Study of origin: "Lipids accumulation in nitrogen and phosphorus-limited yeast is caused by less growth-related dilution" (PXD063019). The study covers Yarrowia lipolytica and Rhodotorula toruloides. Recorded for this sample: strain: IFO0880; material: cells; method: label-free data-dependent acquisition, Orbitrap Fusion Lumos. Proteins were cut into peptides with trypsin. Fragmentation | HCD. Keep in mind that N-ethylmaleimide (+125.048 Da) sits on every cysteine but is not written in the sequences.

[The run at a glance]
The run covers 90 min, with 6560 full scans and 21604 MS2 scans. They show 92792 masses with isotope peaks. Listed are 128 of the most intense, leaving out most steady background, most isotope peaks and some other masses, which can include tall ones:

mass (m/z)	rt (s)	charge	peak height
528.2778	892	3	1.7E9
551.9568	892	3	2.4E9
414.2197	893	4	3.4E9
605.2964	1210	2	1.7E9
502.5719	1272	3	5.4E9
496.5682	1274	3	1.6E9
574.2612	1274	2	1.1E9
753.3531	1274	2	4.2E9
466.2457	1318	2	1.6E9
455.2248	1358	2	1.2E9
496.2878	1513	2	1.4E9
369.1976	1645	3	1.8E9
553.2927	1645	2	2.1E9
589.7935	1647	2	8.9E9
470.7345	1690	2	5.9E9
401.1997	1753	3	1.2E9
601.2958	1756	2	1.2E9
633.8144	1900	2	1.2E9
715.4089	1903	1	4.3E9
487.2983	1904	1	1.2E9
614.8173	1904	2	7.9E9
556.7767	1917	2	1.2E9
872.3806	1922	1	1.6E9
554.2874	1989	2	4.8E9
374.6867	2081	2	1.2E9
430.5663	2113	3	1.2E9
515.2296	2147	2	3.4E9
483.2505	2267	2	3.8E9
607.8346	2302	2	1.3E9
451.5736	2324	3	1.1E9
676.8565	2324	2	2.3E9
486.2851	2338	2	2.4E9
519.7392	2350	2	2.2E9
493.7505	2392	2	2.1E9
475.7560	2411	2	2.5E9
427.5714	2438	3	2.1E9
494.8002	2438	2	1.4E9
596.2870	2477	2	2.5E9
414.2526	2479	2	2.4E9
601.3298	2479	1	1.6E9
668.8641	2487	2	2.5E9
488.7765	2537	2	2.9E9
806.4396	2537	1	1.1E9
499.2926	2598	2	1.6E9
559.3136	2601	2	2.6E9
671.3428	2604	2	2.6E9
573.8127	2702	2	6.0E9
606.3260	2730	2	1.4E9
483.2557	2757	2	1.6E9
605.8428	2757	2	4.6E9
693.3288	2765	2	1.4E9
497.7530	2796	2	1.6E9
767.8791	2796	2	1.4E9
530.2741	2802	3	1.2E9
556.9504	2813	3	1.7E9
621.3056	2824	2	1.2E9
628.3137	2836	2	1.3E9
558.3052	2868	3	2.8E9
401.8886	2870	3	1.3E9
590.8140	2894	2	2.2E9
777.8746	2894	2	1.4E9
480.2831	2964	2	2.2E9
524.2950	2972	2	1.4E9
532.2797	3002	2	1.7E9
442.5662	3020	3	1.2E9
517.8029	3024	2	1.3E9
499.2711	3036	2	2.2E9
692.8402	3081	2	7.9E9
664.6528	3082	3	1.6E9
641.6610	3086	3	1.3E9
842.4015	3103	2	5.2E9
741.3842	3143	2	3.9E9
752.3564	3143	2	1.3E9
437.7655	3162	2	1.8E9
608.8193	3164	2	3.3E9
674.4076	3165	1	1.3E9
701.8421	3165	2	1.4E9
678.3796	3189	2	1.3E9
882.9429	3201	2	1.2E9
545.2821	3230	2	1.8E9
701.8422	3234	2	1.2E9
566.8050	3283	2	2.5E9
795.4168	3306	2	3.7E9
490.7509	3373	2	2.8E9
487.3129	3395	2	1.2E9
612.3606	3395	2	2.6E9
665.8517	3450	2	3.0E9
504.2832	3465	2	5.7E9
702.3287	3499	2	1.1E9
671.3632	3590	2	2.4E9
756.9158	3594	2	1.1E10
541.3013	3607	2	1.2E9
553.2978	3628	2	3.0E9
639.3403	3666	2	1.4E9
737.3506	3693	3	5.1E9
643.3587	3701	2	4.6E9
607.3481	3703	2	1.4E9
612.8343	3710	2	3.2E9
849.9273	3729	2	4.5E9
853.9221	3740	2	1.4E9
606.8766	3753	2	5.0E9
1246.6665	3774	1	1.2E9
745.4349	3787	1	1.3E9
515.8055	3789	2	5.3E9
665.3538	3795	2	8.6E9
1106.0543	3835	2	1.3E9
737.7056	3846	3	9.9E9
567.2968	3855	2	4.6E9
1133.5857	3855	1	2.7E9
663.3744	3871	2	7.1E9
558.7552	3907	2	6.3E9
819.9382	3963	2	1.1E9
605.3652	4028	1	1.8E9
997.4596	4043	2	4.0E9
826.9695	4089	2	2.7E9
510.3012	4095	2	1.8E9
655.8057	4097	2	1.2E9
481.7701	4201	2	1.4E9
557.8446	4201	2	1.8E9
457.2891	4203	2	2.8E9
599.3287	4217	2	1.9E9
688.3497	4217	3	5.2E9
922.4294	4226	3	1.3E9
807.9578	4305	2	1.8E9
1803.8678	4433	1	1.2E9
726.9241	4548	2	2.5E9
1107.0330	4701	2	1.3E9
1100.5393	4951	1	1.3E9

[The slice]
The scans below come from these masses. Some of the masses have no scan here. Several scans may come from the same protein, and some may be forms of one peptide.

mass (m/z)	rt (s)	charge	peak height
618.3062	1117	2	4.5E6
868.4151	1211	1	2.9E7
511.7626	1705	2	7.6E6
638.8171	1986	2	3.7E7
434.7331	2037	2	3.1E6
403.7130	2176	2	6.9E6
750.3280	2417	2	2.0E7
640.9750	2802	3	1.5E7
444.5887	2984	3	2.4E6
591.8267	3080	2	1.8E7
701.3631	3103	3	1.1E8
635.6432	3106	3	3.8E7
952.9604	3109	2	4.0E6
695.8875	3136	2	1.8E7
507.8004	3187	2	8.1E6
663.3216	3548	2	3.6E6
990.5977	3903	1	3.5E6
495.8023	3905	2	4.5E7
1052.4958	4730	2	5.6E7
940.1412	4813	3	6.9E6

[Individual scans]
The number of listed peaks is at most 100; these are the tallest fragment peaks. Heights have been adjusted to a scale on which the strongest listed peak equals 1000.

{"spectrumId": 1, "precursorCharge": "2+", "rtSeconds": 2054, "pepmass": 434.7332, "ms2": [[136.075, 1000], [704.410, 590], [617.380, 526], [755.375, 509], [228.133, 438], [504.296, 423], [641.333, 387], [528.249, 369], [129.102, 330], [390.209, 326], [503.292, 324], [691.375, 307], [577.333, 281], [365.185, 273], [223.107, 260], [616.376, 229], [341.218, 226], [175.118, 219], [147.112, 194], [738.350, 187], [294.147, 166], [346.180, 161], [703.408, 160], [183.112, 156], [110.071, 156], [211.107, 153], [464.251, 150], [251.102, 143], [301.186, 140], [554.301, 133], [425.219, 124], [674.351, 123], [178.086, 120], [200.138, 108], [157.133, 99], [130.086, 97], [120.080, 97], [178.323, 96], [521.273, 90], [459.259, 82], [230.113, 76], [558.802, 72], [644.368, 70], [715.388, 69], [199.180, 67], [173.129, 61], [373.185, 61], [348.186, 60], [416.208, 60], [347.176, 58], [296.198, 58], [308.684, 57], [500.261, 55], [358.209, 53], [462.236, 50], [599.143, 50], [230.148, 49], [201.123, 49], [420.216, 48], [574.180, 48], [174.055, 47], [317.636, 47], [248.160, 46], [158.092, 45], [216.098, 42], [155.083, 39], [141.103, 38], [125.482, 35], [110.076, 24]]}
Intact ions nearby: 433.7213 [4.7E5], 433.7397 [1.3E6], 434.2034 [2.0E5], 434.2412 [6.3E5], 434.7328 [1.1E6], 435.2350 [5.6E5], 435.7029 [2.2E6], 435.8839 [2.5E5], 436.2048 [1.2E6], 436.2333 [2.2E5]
Candidate: INLYAM(ox)K - confident
Matched peaks: {"129.10": "y1-H2O", "130.09": "y1-NH3", "136.08": "immonium Y", "147.11": "y1", "200.14": "a2", "211.11": "b2-NH3", "228.13": "b2", "230.15": "y2-CH4SO", "294.15": "y2", "301.19": "y3-CH4SO", "341.22": "b3", "347.18": "y3-H2O", "365.19": "y3", "462.24": "internal NLYA", "464.25": "y4-CH4SO", "528.25": "y4", "577.33": "y5-CH4SO", "641.33": "y5", "691.38": "y6-CH4SO", "738.35": "y6-NH3", "755.38": "y6"}

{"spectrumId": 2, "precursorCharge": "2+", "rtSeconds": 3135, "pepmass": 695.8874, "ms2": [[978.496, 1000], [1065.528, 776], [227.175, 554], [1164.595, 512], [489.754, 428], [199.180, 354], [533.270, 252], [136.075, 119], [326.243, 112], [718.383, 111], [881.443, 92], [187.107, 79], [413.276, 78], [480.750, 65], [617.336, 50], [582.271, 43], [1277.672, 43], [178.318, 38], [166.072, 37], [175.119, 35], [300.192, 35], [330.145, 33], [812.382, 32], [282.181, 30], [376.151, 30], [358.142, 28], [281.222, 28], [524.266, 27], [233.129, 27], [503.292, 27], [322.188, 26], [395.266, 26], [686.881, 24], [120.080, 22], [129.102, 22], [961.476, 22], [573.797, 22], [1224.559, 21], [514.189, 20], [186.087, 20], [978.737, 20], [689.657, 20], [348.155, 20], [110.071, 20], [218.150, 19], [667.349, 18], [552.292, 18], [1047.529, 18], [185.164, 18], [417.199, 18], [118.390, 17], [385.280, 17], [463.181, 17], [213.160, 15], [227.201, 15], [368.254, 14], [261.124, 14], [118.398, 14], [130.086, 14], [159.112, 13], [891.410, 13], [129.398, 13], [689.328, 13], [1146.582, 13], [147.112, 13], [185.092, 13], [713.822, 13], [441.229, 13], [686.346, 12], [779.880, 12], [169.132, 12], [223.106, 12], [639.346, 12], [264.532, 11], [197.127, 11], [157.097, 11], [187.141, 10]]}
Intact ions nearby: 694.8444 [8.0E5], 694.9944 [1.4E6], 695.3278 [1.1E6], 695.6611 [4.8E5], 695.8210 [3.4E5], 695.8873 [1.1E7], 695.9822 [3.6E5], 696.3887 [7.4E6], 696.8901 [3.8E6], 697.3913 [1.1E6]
Candidate: ILVSPYTNTNIR - confident
Matched peaks: {"136.08": "immonium Y", "157.10": "internal SP-CO", "159.11": "internal VS-CO", "175.12": "y1", "185.09": "internal SP", "185.16": "internal LV-CO", "187.11": "internal VS", "199.18": "a2", "213.16": "internal LV", "227.18": "b2", "233.13": "internal PY-CO", "261.12": "internal PY", "282.18": "internal LVS-H2O", "300.19": "internal LVS", "326.24": "b3", "330.15": "internal SPY-H2O", "348.16": "internal SPY", "385.28": "a4", "395.27": "b4-H2O", "413.28": "b4", "441.23": "y7++", "480.75": "y8-H2O++", "489.75": "y8++", "503.29": "y4", "524.27": "y9-H2O++", "533.27": "y9++", "573.80": "y10-H2O++", "617.34": "y5", "639.35": "y11++", "686.88": "precursor-H2O++", "718.38": "y6", "881.44": "y7", "961.48": "y8-NH3", "978.50": "y8", "1047.53": "y9-H2O", "1065.53": "y9", "1146.58": "y10-H2O", "1164.60": "y10", "1277.67": "y11"}

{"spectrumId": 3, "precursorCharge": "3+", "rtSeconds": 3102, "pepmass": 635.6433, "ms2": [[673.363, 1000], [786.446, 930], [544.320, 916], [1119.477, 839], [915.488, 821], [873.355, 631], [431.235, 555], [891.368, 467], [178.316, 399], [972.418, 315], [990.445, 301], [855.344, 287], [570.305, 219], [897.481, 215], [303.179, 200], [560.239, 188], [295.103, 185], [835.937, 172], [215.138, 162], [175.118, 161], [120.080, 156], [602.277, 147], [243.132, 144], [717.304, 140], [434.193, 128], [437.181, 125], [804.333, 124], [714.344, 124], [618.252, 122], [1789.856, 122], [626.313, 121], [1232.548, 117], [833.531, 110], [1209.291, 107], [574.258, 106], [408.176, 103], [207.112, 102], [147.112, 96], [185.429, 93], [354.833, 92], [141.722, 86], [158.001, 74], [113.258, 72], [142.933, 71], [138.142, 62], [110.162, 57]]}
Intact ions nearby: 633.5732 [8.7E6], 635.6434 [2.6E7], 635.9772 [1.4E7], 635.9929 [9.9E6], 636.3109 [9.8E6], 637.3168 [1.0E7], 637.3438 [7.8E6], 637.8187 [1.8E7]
Candidate: IMHGYDSSVELELQQR - confident
Matched peaks: {"175.12": "y1", "215.14": "internal EL-CO", "243.13": "internal EL", "303.18": "y2", "431.24": "y3", "437.18": "b8-H2O++", "544.32": "y4", "560.24": "b10++", "602.28": "b5", "673.36": "y5", "717.30": "b6", "786.45": "y6", "804.33": "b7", "873.36": "b8-H2O", "891.37": "b8", "897.48": "y7-H2O", "915.49": "y7", "972.42": "b9-H2O", "990.45": "b9", "1119.48": "b10", "1232.55": "b11"}

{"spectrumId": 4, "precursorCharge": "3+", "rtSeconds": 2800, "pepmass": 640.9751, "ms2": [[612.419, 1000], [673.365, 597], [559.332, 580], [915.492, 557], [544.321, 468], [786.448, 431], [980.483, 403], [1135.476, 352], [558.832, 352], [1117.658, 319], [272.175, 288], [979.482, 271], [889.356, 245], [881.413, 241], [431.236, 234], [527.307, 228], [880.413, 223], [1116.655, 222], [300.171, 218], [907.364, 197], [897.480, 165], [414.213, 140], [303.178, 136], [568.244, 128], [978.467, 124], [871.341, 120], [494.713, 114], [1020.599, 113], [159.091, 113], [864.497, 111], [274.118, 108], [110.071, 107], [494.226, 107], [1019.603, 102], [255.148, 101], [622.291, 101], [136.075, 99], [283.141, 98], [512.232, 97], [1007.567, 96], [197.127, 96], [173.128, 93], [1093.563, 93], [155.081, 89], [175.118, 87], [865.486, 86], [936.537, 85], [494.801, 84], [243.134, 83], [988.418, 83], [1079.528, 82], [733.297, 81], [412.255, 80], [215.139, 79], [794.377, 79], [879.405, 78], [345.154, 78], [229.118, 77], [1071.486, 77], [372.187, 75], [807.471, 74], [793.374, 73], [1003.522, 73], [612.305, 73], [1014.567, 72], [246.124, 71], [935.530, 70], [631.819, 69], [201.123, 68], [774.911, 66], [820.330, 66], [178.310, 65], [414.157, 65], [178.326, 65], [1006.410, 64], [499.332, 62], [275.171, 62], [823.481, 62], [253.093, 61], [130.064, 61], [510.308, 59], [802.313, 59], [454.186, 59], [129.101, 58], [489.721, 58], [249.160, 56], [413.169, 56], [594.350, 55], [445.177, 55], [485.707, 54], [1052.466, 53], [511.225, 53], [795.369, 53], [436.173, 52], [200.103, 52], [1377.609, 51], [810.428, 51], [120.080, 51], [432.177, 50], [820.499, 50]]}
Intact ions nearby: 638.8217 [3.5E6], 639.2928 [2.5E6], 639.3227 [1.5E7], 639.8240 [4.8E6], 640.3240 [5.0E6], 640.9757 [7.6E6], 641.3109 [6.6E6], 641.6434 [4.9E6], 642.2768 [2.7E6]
Relative to scan 3, this peptide measures about 16.00 Da heavier. The peaks in common include scan 3's y1, y2, y3, y4, y5, y6 and y7. Moved by the same mass, divided by the ion's charge: scan 3's b6 to 733.30, b7 to 820.33, b8 to 907.36, b10 to 1135.48, b10++ to 568.24.
Candidate: IM(ox)HGYDSSVELELQQR - confident
Matched peaks: {"110.07": "immonium H", "136.08": "immonium Y", "175.12": "y1", "197.13": "b2-CH4SO", "303.18": "y2", "414.21": "y3-NH3", "431.24": "y3", "445.18": "b8-H2O++", "454.19": "b8++", "494.71": "b9-H2O++", "544.32": "y4", "568.24": "b10++", "673.37": "y5", "733.30": "b6", "786.45": "y6", "802.31": "b7-H2O", "820.33": "b7", "889.36": "b8-H2O", "897.48": "y7-H2O", "907.36": "b8", "915.49": "y7", "988.42": "b9-H2O", "1014.57": "y8", "1135.48": "b10", "1377.61": "b12"}

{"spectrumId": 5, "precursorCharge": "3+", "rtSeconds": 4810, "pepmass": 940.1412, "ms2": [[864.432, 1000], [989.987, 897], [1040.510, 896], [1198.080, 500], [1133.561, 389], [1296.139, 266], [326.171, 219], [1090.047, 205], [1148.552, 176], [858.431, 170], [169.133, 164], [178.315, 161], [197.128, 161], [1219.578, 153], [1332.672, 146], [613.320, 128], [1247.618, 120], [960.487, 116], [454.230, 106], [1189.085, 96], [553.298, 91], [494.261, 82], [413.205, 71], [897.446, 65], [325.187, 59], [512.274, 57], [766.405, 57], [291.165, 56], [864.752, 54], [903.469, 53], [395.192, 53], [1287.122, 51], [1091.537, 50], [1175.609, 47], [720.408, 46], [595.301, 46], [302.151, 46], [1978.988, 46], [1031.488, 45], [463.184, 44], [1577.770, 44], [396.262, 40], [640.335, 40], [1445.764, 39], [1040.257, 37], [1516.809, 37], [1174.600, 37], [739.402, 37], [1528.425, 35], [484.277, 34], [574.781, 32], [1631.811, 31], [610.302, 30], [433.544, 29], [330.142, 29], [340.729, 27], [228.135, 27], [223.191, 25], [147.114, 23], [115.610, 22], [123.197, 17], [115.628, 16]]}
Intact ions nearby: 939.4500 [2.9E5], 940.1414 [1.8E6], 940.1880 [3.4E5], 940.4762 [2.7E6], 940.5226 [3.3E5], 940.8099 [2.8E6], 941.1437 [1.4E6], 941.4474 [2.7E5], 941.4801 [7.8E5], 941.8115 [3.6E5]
Candidate: AGVPVESVTPSYDAILAGMGHGGVVYSGK - confident
Matched peaks: {"147.11": "y1", "169.13": "internal VP-CO", "197.13": "internal VP", "228.14": "b3", "291.17": "y3", "325.19": "b4", "326.17": "internal PVE", "413.21": "internal PVES", "454.23": "y4", "463.18": "internal PSYD", "512.27": "internal PVESV", "553.30": "b6", "574.78": "y12++", "610.30": "y13++", "613.32": "internal PVESVT", "640.34": "b7", "739.40": "b8", "766.41": "y8", "864.43": "y26+++", "903.47": "y9", "960.49": "y10", "989.99": "y20++", "1031.49": "y21-H2O++", "1040.51": "y21++", "1090.05": "y22++", "1091.54": "y11", "1133.56": "b24++", "1148.55": "y12", "1189.09": "y24-H2O++", "1198.08": "y24++", "1219.58": "y13", "1247.62": "y25++", "1287.12": "y26-H2O++", "1296.14": "y26++", "1332.67": "y14", "1445.76": "y15", "1516.81": "y16", "1631.81": "y17", "1978.99": "y20"}

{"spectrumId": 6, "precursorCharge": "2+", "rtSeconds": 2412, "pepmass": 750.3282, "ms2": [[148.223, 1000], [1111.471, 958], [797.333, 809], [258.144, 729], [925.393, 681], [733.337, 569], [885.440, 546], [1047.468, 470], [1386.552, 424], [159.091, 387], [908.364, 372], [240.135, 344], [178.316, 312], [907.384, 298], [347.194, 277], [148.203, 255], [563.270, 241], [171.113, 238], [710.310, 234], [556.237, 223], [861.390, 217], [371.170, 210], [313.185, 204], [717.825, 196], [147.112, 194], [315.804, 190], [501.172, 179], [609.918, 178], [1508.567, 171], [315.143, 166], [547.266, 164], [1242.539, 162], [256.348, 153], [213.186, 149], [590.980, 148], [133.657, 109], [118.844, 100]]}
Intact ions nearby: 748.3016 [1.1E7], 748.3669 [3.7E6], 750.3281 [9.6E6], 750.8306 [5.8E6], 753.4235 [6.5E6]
Candidate: IGSMWQSM(ox)TDAEK - confident
Matched peaks: {"147.11": "y1", "159.09": "immonium W", "171.11": "b2", "240.14": "b3-H2O", "258.14": "b3", "315.14": "internal WQ", "347.19": "y3", "371.17": "b4-H2O", "556.24": "y9++", "563.27": "y5", "710.31": "y6", "733.34": "y7-CH4SO", "797.33": "y7", "861.39": "y8-CH4SO", "907.38": "y8-H2O", "908.36": "y8-NH3", "925.39": "y8", "1047.47": "y9-CH4SO", "1111.47": "y9", "1386.55": "y12"}

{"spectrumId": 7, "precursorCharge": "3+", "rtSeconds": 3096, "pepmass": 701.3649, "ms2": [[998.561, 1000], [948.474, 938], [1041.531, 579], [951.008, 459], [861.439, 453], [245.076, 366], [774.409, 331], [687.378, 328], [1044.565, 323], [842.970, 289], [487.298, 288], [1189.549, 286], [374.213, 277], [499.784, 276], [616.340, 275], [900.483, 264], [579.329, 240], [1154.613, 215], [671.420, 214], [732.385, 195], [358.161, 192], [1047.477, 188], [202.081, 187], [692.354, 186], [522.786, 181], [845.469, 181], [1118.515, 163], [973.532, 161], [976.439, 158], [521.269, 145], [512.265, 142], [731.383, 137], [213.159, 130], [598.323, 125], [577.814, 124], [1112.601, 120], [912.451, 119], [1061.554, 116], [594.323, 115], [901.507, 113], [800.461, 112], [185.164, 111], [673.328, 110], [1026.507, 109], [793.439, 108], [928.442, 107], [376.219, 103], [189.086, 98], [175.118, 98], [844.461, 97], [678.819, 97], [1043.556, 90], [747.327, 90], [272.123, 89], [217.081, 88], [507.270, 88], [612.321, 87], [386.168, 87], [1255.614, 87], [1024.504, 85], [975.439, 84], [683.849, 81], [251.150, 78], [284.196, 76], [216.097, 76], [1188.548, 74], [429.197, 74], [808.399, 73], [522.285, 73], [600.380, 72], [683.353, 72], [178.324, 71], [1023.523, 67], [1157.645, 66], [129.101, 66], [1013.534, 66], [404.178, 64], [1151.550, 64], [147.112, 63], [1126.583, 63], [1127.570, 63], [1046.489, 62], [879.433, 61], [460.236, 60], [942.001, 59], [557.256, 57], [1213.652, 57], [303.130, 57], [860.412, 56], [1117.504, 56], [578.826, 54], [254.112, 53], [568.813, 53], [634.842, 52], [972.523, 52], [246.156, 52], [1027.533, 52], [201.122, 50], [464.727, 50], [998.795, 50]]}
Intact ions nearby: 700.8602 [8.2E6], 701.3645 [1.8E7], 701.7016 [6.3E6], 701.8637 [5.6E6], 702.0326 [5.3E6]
Candidate: SNTDVRPGTLISSSAELQAR - confident
Matched peaks: {"175.12": "y1", "189.09": "internal TD-CO", "201.12": "internal IS", "202.08": "b2", "216.10": "internal NT", "217.08": "internal TD", "246.16": "y2", "303.13": "b3", "374.21": "y3", "464.73": "b9++", "487.30": "y4", "512.27": "b10-H2O++", "521.27": "b10++", "577.81": "b11++", "612.32": "b12-H2O++", "616.34": "y5", "673.33": "b6", "687.38": "y6", "774.41": "y7", "793.44": "y15++", "808.40": "b16++", "842.97": "y16++", "861.44": "y8", "900.48": "y17++", "928.44": "b9", "942.00": "y18-H2O++", "948.47": "y9", "951.01": "y18++", "1013.53": "a10", "1023.52": "b10-H2O", "1024.50": "b10-NH3", "1041.53": "b10", "1061.55": "y10", "1154.61": "b11"}
Probably mixed in: DEIAQLHAFTQK/2 at m/z 700.86, with y1 147.11, b2 245.08, b3 358.16, y3 376.22, b4 429.20, b5 557.26, y5 594.32, y6 731.38, y7 844.46, y8 972.52, y9 1043.56

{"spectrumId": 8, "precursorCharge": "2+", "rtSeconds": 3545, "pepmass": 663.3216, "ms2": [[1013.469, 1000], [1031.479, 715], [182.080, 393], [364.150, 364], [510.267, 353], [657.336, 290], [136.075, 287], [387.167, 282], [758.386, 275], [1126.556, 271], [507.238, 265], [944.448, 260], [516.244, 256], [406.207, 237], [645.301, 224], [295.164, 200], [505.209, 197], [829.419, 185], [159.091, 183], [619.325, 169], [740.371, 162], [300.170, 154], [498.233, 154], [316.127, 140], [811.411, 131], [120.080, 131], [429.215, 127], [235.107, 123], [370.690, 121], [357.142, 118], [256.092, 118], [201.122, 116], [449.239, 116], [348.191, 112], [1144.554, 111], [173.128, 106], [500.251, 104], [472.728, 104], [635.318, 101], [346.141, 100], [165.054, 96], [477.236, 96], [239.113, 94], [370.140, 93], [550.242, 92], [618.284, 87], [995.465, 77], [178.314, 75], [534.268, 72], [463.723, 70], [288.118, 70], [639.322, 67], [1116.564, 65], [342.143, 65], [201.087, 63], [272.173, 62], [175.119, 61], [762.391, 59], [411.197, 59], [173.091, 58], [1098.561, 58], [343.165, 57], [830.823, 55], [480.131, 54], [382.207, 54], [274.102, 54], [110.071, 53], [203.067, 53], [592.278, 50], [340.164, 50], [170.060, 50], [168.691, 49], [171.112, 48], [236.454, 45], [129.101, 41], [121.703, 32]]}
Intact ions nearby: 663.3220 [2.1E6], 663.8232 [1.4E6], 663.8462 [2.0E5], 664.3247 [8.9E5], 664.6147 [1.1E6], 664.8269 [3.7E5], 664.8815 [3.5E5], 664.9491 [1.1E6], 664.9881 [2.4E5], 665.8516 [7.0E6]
Candidate: THTAVFTADSLY - confident
Matched peaks: {"110.07": "immonium H", "120.08": "immonium F", "136.08": "immonium Y", "171.11": "internal AV", "173.09": "internal TA", "173.13": "internal SL-CO", "182.08": "y1", "201.12": "internal SL", "203.07": "internal DS", "239.11": "b2", "256.09": "internal ADS-H2O", "274.10": "internal ADS", "288.12": "internal TAD", "295.16": "y2", "340.16": "b3", "348.19": "internal VFT", "370.69": "b7-H2O++", "406.21": "b8-H2O++", "411.20": "b4", "463.72": "b9-H2O++", "472.73": "b9++", "507.24": "b10-H2O++", "510.27": "b5", "516.24": "b10++", "639.32": "b6-H2O", "657.34": "b6", "740.37": "b7-H2O", "758.39": "b7", "811.41": "b8-H2O", "829.42": "b8", "944.45": "b9", "1013.47": "b10-H2O", "1031.48": "b10", "1116.56": "a11", "1126.56": "b11-H2O", "1144.55": "b11"}

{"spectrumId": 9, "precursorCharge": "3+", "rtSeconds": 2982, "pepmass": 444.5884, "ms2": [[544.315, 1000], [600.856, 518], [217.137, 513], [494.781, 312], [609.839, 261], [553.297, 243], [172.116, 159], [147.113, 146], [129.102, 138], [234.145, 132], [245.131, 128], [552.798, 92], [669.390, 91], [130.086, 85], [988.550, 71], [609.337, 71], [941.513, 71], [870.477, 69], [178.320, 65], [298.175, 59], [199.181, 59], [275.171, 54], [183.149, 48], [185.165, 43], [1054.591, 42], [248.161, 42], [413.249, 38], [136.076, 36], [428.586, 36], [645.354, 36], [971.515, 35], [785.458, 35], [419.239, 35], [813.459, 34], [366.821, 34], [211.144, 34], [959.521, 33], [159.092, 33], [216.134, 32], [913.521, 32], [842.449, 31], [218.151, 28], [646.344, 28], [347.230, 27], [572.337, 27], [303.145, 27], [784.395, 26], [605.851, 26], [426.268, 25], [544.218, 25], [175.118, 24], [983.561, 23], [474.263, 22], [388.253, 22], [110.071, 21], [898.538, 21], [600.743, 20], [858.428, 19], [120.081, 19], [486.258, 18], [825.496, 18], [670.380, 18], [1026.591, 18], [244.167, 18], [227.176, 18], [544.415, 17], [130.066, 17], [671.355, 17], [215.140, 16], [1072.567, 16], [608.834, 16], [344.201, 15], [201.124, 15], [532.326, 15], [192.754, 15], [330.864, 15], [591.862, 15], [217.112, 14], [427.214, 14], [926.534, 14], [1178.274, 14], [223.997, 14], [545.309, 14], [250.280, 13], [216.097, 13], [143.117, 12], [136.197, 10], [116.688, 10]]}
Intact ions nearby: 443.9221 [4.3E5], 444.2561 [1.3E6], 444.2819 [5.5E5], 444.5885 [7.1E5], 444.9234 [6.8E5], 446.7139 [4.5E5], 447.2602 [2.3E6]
Candidate: MLVYRPPSLGAK - confident
Matched peaks: {"129.10": "y1-H2O", "130.09": "y1-NH3", "136.08": "immonium Y", "147.11": "y1", "201.12": "y2-NH3", "217.14": "a2", "218.15": "y2", "245.13": "b2", "275.17": "y3", "298.18": "internal PSL", "344.20": "b3", "388.25": "y4", "413.25": "y8++", "419.24": "internal VYR", "494.78": "y9++", "532.33": "internal LVYR", "544.32": "y10++", "572.34": "y6", "600.86": "y11++", "645.35": "b5-H2O", "646.34": "b5-NH3", "669.39": "y7", "825.50": "y8", "988.55": "y9"}

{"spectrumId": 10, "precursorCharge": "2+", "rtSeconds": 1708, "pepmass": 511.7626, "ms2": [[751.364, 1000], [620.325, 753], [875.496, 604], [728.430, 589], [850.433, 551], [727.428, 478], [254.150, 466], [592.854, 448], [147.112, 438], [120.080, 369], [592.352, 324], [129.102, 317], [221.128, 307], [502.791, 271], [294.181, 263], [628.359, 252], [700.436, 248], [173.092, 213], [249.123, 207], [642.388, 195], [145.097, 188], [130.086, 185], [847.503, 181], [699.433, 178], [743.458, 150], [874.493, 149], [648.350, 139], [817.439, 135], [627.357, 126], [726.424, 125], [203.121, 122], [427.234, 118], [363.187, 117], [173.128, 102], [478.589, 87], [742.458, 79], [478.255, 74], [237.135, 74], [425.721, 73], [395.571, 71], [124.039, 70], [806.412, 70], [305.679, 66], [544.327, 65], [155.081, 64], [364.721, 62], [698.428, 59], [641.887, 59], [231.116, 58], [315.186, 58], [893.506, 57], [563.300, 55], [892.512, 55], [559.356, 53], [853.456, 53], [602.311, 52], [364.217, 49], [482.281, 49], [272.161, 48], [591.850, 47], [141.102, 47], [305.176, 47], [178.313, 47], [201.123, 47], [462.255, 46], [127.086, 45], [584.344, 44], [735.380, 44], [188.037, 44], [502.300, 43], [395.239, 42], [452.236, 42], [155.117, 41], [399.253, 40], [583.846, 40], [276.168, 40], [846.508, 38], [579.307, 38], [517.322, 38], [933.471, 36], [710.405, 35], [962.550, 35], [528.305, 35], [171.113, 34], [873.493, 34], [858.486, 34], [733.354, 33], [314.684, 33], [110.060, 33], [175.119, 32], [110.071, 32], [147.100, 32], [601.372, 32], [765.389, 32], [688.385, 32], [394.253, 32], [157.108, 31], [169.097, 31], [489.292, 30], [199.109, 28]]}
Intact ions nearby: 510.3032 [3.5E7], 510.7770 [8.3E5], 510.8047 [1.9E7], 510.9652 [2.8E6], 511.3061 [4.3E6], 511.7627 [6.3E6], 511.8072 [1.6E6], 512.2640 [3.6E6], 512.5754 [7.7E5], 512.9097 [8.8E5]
Candidate: ATVMGTVSEK - confident
Matched peaks: {"129.10": "y1-H2O", "130.09": "y1-NH3", "145.10": "a2", "147.11": "y1", "155.08": "b2-H2O", "173.09": "b2", "254.15": "b3-H2O", "272.16": "b3", "363.19": "y3", "425.72": "y8++", "462.26": "y4", "563.30": "y5", "602.31": "y6-H2O", "620.33": "y6", "733.35": "y7-H2O", "751.36": "y7", "850.43": "y8", "933.47": "y9-H2O"}

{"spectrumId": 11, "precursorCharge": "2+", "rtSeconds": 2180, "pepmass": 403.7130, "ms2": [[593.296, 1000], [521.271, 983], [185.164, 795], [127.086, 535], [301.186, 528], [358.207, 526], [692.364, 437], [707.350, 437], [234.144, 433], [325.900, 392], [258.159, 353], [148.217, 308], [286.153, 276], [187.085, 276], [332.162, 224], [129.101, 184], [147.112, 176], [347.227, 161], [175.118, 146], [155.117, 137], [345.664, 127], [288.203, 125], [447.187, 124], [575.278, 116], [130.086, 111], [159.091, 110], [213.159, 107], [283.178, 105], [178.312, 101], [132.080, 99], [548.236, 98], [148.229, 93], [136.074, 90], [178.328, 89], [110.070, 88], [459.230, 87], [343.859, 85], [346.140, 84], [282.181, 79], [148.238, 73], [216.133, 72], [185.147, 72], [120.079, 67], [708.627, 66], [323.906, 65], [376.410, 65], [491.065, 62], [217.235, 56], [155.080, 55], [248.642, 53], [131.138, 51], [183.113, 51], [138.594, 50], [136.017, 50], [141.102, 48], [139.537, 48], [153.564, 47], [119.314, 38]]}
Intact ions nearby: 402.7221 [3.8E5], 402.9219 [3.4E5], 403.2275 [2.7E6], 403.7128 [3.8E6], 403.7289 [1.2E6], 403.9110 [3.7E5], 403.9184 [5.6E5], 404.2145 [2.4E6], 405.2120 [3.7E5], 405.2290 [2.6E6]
Candidate: unknown

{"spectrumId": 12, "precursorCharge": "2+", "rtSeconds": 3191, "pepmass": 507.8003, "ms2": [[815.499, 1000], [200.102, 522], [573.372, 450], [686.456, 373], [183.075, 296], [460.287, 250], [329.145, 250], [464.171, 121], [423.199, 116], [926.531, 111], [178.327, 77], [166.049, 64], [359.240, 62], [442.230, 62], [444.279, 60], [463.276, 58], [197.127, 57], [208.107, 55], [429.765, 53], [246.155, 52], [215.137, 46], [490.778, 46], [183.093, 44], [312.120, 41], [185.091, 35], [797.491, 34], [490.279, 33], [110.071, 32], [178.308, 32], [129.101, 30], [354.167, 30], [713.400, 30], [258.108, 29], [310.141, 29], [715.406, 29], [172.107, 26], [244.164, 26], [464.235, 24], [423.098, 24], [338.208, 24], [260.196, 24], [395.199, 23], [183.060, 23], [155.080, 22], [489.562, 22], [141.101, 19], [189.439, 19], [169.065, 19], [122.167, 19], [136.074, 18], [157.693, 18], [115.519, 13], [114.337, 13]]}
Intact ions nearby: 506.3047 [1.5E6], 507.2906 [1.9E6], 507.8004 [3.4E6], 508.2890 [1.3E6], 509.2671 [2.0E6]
Candidate: AQEILTIRA - confident
Matched peaks: {"172.11": "a2", "183.08": "b2-NH3", "197.13": "internal LT-H2O", "200.10": "b2", "215.14": "internal LT", "246.16": "y2", "258.11": "internal QE", "312.12": "b3-NH3", "329.15": "b3", "359.24": "y3", "442.23": "b4", "460.29": "y4", "463.28": "b8++", "573.37": "y5", "686.46": "y6", "797.49": "y7-H2O", "815.50": "y7", "926.53": "y8-NH3"}

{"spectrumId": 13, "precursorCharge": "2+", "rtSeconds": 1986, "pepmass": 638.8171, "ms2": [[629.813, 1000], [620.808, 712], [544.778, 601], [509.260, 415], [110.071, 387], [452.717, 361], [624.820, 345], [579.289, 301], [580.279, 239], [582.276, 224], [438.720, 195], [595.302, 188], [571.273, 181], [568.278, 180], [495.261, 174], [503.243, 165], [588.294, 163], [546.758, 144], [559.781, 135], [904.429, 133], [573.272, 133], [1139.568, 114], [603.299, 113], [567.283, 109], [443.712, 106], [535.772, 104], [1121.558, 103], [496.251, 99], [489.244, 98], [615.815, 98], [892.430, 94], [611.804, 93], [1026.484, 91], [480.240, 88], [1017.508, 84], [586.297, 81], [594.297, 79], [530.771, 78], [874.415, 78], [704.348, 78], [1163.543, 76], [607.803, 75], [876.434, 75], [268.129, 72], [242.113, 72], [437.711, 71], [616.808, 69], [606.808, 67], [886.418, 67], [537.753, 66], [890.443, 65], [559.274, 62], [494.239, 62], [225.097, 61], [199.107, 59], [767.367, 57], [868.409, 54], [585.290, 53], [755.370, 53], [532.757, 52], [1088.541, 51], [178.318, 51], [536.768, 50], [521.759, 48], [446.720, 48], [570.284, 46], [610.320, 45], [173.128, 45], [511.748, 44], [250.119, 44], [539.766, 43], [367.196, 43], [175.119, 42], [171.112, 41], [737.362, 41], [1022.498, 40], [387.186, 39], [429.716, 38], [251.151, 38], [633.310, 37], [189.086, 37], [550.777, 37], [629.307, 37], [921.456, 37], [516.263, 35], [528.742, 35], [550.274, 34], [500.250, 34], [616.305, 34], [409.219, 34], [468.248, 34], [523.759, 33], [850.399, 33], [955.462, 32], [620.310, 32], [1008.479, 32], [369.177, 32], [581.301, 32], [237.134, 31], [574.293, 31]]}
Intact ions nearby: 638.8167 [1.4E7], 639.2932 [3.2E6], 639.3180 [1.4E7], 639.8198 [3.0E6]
Candidate: no confident match

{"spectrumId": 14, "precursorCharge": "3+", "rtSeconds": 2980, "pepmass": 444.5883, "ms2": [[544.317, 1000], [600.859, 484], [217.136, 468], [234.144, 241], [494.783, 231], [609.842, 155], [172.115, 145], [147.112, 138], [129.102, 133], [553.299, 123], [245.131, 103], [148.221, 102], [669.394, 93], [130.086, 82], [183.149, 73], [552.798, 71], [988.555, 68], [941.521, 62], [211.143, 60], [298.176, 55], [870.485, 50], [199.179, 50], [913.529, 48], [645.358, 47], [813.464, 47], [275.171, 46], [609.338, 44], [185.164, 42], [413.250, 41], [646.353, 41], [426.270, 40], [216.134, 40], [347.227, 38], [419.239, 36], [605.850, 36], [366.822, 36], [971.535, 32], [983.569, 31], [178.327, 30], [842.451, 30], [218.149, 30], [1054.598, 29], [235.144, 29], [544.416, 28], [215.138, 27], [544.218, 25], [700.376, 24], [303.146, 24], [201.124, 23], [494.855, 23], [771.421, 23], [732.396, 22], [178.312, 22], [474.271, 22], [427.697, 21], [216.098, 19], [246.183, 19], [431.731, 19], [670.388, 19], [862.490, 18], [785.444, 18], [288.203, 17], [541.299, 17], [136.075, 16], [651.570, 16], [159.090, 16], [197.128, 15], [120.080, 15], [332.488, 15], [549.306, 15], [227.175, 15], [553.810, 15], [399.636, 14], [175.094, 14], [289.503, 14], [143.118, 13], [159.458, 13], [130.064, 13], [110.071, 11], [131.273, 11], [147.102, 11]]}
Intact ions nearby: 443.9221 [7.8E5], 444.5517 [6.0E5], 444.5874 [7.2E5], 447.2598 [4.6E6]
The same precursor as scan 9 and at about the same time. Shared peaks include scan 9's y2, y3, y7, y8++, y9, y9++, y10++ and y11++.
Candidate: MLVYRPPSLGAK - confident
Matched peaks: {"129.10": "y1-H2O", "130.09": "y1-NH3", "136.08": "immonium Y", "147.11": "y1", "201.12": "y2-NH3", "217.14": "a2", "218.15": "y2", "245.13": "b2", "275.17": "y3", "298.18": "internal PSL", "413.25": "y8++", "419.24": "internal VYR", "494.78": "y9++", "544.32": "y10++", "600.86": "y11++", "645.36": "b5-H2O", "669.39": "y7", "971.54": "y9-NH3", "988.56": "y9"}

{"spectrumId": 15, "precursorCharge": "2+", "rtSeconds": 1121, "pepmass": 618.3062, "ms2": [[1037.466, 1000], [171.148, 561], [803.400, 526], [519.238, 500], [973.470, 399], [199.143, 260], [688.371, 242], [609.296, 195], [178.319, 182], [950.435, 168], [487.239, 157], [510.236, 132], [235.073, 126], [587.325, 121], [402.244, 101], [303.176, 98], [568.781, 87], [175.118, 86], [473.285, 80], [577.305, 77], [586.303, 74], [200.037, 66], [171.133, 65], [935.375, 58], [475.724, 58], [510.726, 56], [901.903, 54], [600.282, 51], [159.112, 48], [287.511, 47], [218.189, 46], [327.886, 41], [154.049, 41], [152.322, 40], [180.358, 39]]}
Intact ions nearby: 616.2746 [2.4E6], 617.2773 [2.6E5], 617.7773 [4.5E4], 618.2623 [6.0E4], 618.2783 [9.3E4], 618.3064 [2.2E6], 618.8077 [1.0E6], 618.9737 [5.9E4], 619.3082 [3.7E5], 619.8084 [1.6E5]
Candidate: VVSM(ox)DTNAVQR - confident
Matched peaks: {"171.15": "a2", "175.12": "y1", "199.14": "b2", "235.07": "internal SM(ox)", "303.18": "y2", "402.24": "y3", "473.29": "y4", "475.72": "y8++", "487.24": "y9-CH4SO++", "510.24": "y9-H2O++", "510.73": "y9-NH3++", "519.24": "y9++", "568.78": "y10++", "586.30": "precursor-CH4SO++", "587.33": "y5", "609.30": "precursor-H2O++", "688.37": "y6", "803.40": "y7", "950.44": "y8", "973.47": "y9-CH4SO", "1037.47": "y9"}

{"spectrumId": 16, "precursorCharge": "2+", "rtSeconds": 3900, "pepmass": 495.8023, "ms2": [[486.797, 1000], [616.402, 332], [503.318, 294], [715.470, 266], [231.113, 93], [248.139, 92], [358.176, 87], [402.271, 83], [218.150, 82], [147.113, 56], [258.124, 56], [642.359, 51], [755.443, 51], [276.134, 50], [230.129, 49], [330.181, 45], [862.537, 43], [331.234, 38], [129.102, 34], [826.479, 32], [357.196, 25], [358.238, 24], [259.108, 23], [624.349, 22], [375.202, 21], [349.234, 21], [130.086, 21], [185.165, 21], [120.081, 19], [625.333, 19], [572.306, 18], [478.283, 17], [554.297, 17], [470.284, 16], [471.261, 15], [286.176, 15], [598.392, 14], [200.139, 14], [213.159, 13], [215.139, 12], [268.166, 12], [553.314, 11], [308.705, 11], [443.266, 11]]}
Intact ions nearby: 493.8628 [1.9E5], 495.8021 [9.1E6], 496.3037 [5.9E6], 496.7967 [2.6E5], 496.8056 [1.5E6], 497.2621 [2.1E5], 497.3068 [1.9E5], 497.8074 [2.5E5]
Candidate: QFVLTALAK - confident
Matched peaks: {"120.08": "immonium F", "129.10": "y1-H2O", "130.09": "y1-NH3", "147.11": "y1", "185.17": "internal VL-CO", "200.14": "y2-H2O", "213.16": "internal VL", "215.14": "internal LT", "218.15": "y2", "248.14": "a2", "258.12": "b2-H2O", "259.11": "b2-NH3", "268.17": "internal LTA-H2O", "276.13": "b2", "286.18": "internal LTA", "308.71": "y6++", "331.23": "y3", "349.23": "y7-H2O++", "357.20": "b3-H2O", "358.18": "b3-NH3", "358.24": "y7++", "375.20": "b3", "402.27": "y4", "471.26": "b4-NH3", "486.80": "precursor-H2O++", "503.32": "y5", "572.31": "b5-NH3", "598.39": "y6-H2O", "616.40": "y6", "642.36": "b6-H2O", "715.47": "y7", "755.44": "b7-H2O", "826.48": "b8-H2O", "862.54": "y8"}

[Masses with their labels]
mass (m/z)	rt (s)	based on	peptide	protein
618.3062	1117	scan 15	VVSM(ox)DTNAVQR	AP-1 complex subunit gamma (A0A0K3CII3)
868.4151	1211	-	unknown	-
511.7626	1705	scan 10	ATVMGTVSEK	AP-1 complex subunit gamma (A0A0K3CII3)
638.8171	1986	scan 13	unknown	-
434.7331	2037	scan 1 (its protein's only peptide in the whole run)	INLYAM(ox)K	Proteasome subunit beta (A0A061AVP2) (rests on one peptide)
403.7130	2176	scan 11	unknown	-
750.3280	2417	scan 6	IGSMWQSM(ox)TDAEK	a variant or close relative of Hmg20b-like protein (A0A511K7G7)
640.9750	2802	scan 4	IM(ox)HGYDSSVELELQQR	AP-1 complex subunit gamma (A0A0K3CII3)
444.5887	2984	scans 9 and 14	MLVYRPPSLGAK	BY PROTMAP: gi|472581895|gb|EMS19603.1| BTB domain and ankyrin repeat containing protein [Rhodosporidium toruloides NP11] gi|647394941|emb|CDR36176.1| RHTO0S01e15918g1_1 [Rhodosporidium toruloides] (A0A0K3C7R2)
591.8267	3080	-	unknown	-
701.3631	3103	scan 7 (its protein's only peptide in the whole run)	SNTDVRPGTLISSSAELQAR	BY PROTMAP: gi|342321239|gb|EGU13173.1| Proteophosphoglycan ppg4 [Rhodotorula glutinis ATCC 204091] (A0A0K3CQ34) (rests on one peptide)
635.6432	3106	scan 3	IMHGYDSSVELELQQR	AP-1 complex subunit gamma (A0A0K3CII3)
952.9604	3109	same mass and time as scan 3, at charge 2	IMHGYDSSVELELQQR	AP-1 complex subunit gamma (A0A0K3CII3)
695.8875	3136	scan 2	ILVSPYTNTNIR	AP-1 complex subunit gamma (A0A0K3CII3)
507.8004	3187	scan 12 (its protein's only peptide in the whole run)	AQEILTIRA	Uncharacterized protein (A0A2T0AIA4) (rests on one peptide)
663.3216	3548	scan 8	THTAVFTADSLY	BY PROTMAP: gi|472581895|gb|EMS19603.1| BTB domain and ankyrin repeat containing protein [Rhodosporidium toruloides NP11] gi|647394941|emb|CDR36176.1| RHTO0S01e15918g1_1 [Rhodosporidium toruloides] (A0A0K3C7R2)
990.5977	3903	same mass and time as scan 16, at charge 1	QFVLTALAK	AP-1 complex subunit gamma (A0A0K3CII3)
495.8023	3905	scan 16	QFVLTALAK	AP-1 complex subunit gamma (A0A0K3CII3)
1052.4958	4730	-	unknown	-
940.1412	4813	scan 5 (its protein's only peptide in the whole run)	AGVPVESVTPSYDAILAGMGHGGVVYSGK	BY PROTMAP: gi|472581380|gb|EMS19119.1| U3 small nucleolar RNA-associated protein 15 [Rhodosporidium toruloides NP11] gi|647395432|emb|CDR36842.1| RHTO0S02e07536g1_1 [Rhodosporidium toruloides] (A0A0K3CIS0) (rests on one peptide)

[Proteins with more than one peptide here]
- Scans 2, 3, 4, 10, 15 and 16: 5 peptides of AP-1 complex subunit gamma (FGENESH: predicted gene_10.167, A0A0K3CII3). These scans cover residues 333-343, 520-540, 557-572 and 600-609 of its 849 residues.
- Scans 8, 9 and 14: 2 peptides of BY PROTMAP: gi|472581895|gb|EMS19603.1| BTB domain and ankyrin repeat containing protein [Rhodosporidium toruloides NP11] gi|647394941|emb|CDR36176.1| RHTO0S01e15918g1_1 [Rhodosporidium toruloides] (FGENESH: predicted gene_1.729, A0A0K3C7R2). These scans cover residues 357-368 and 441-452 of its 1501 residues.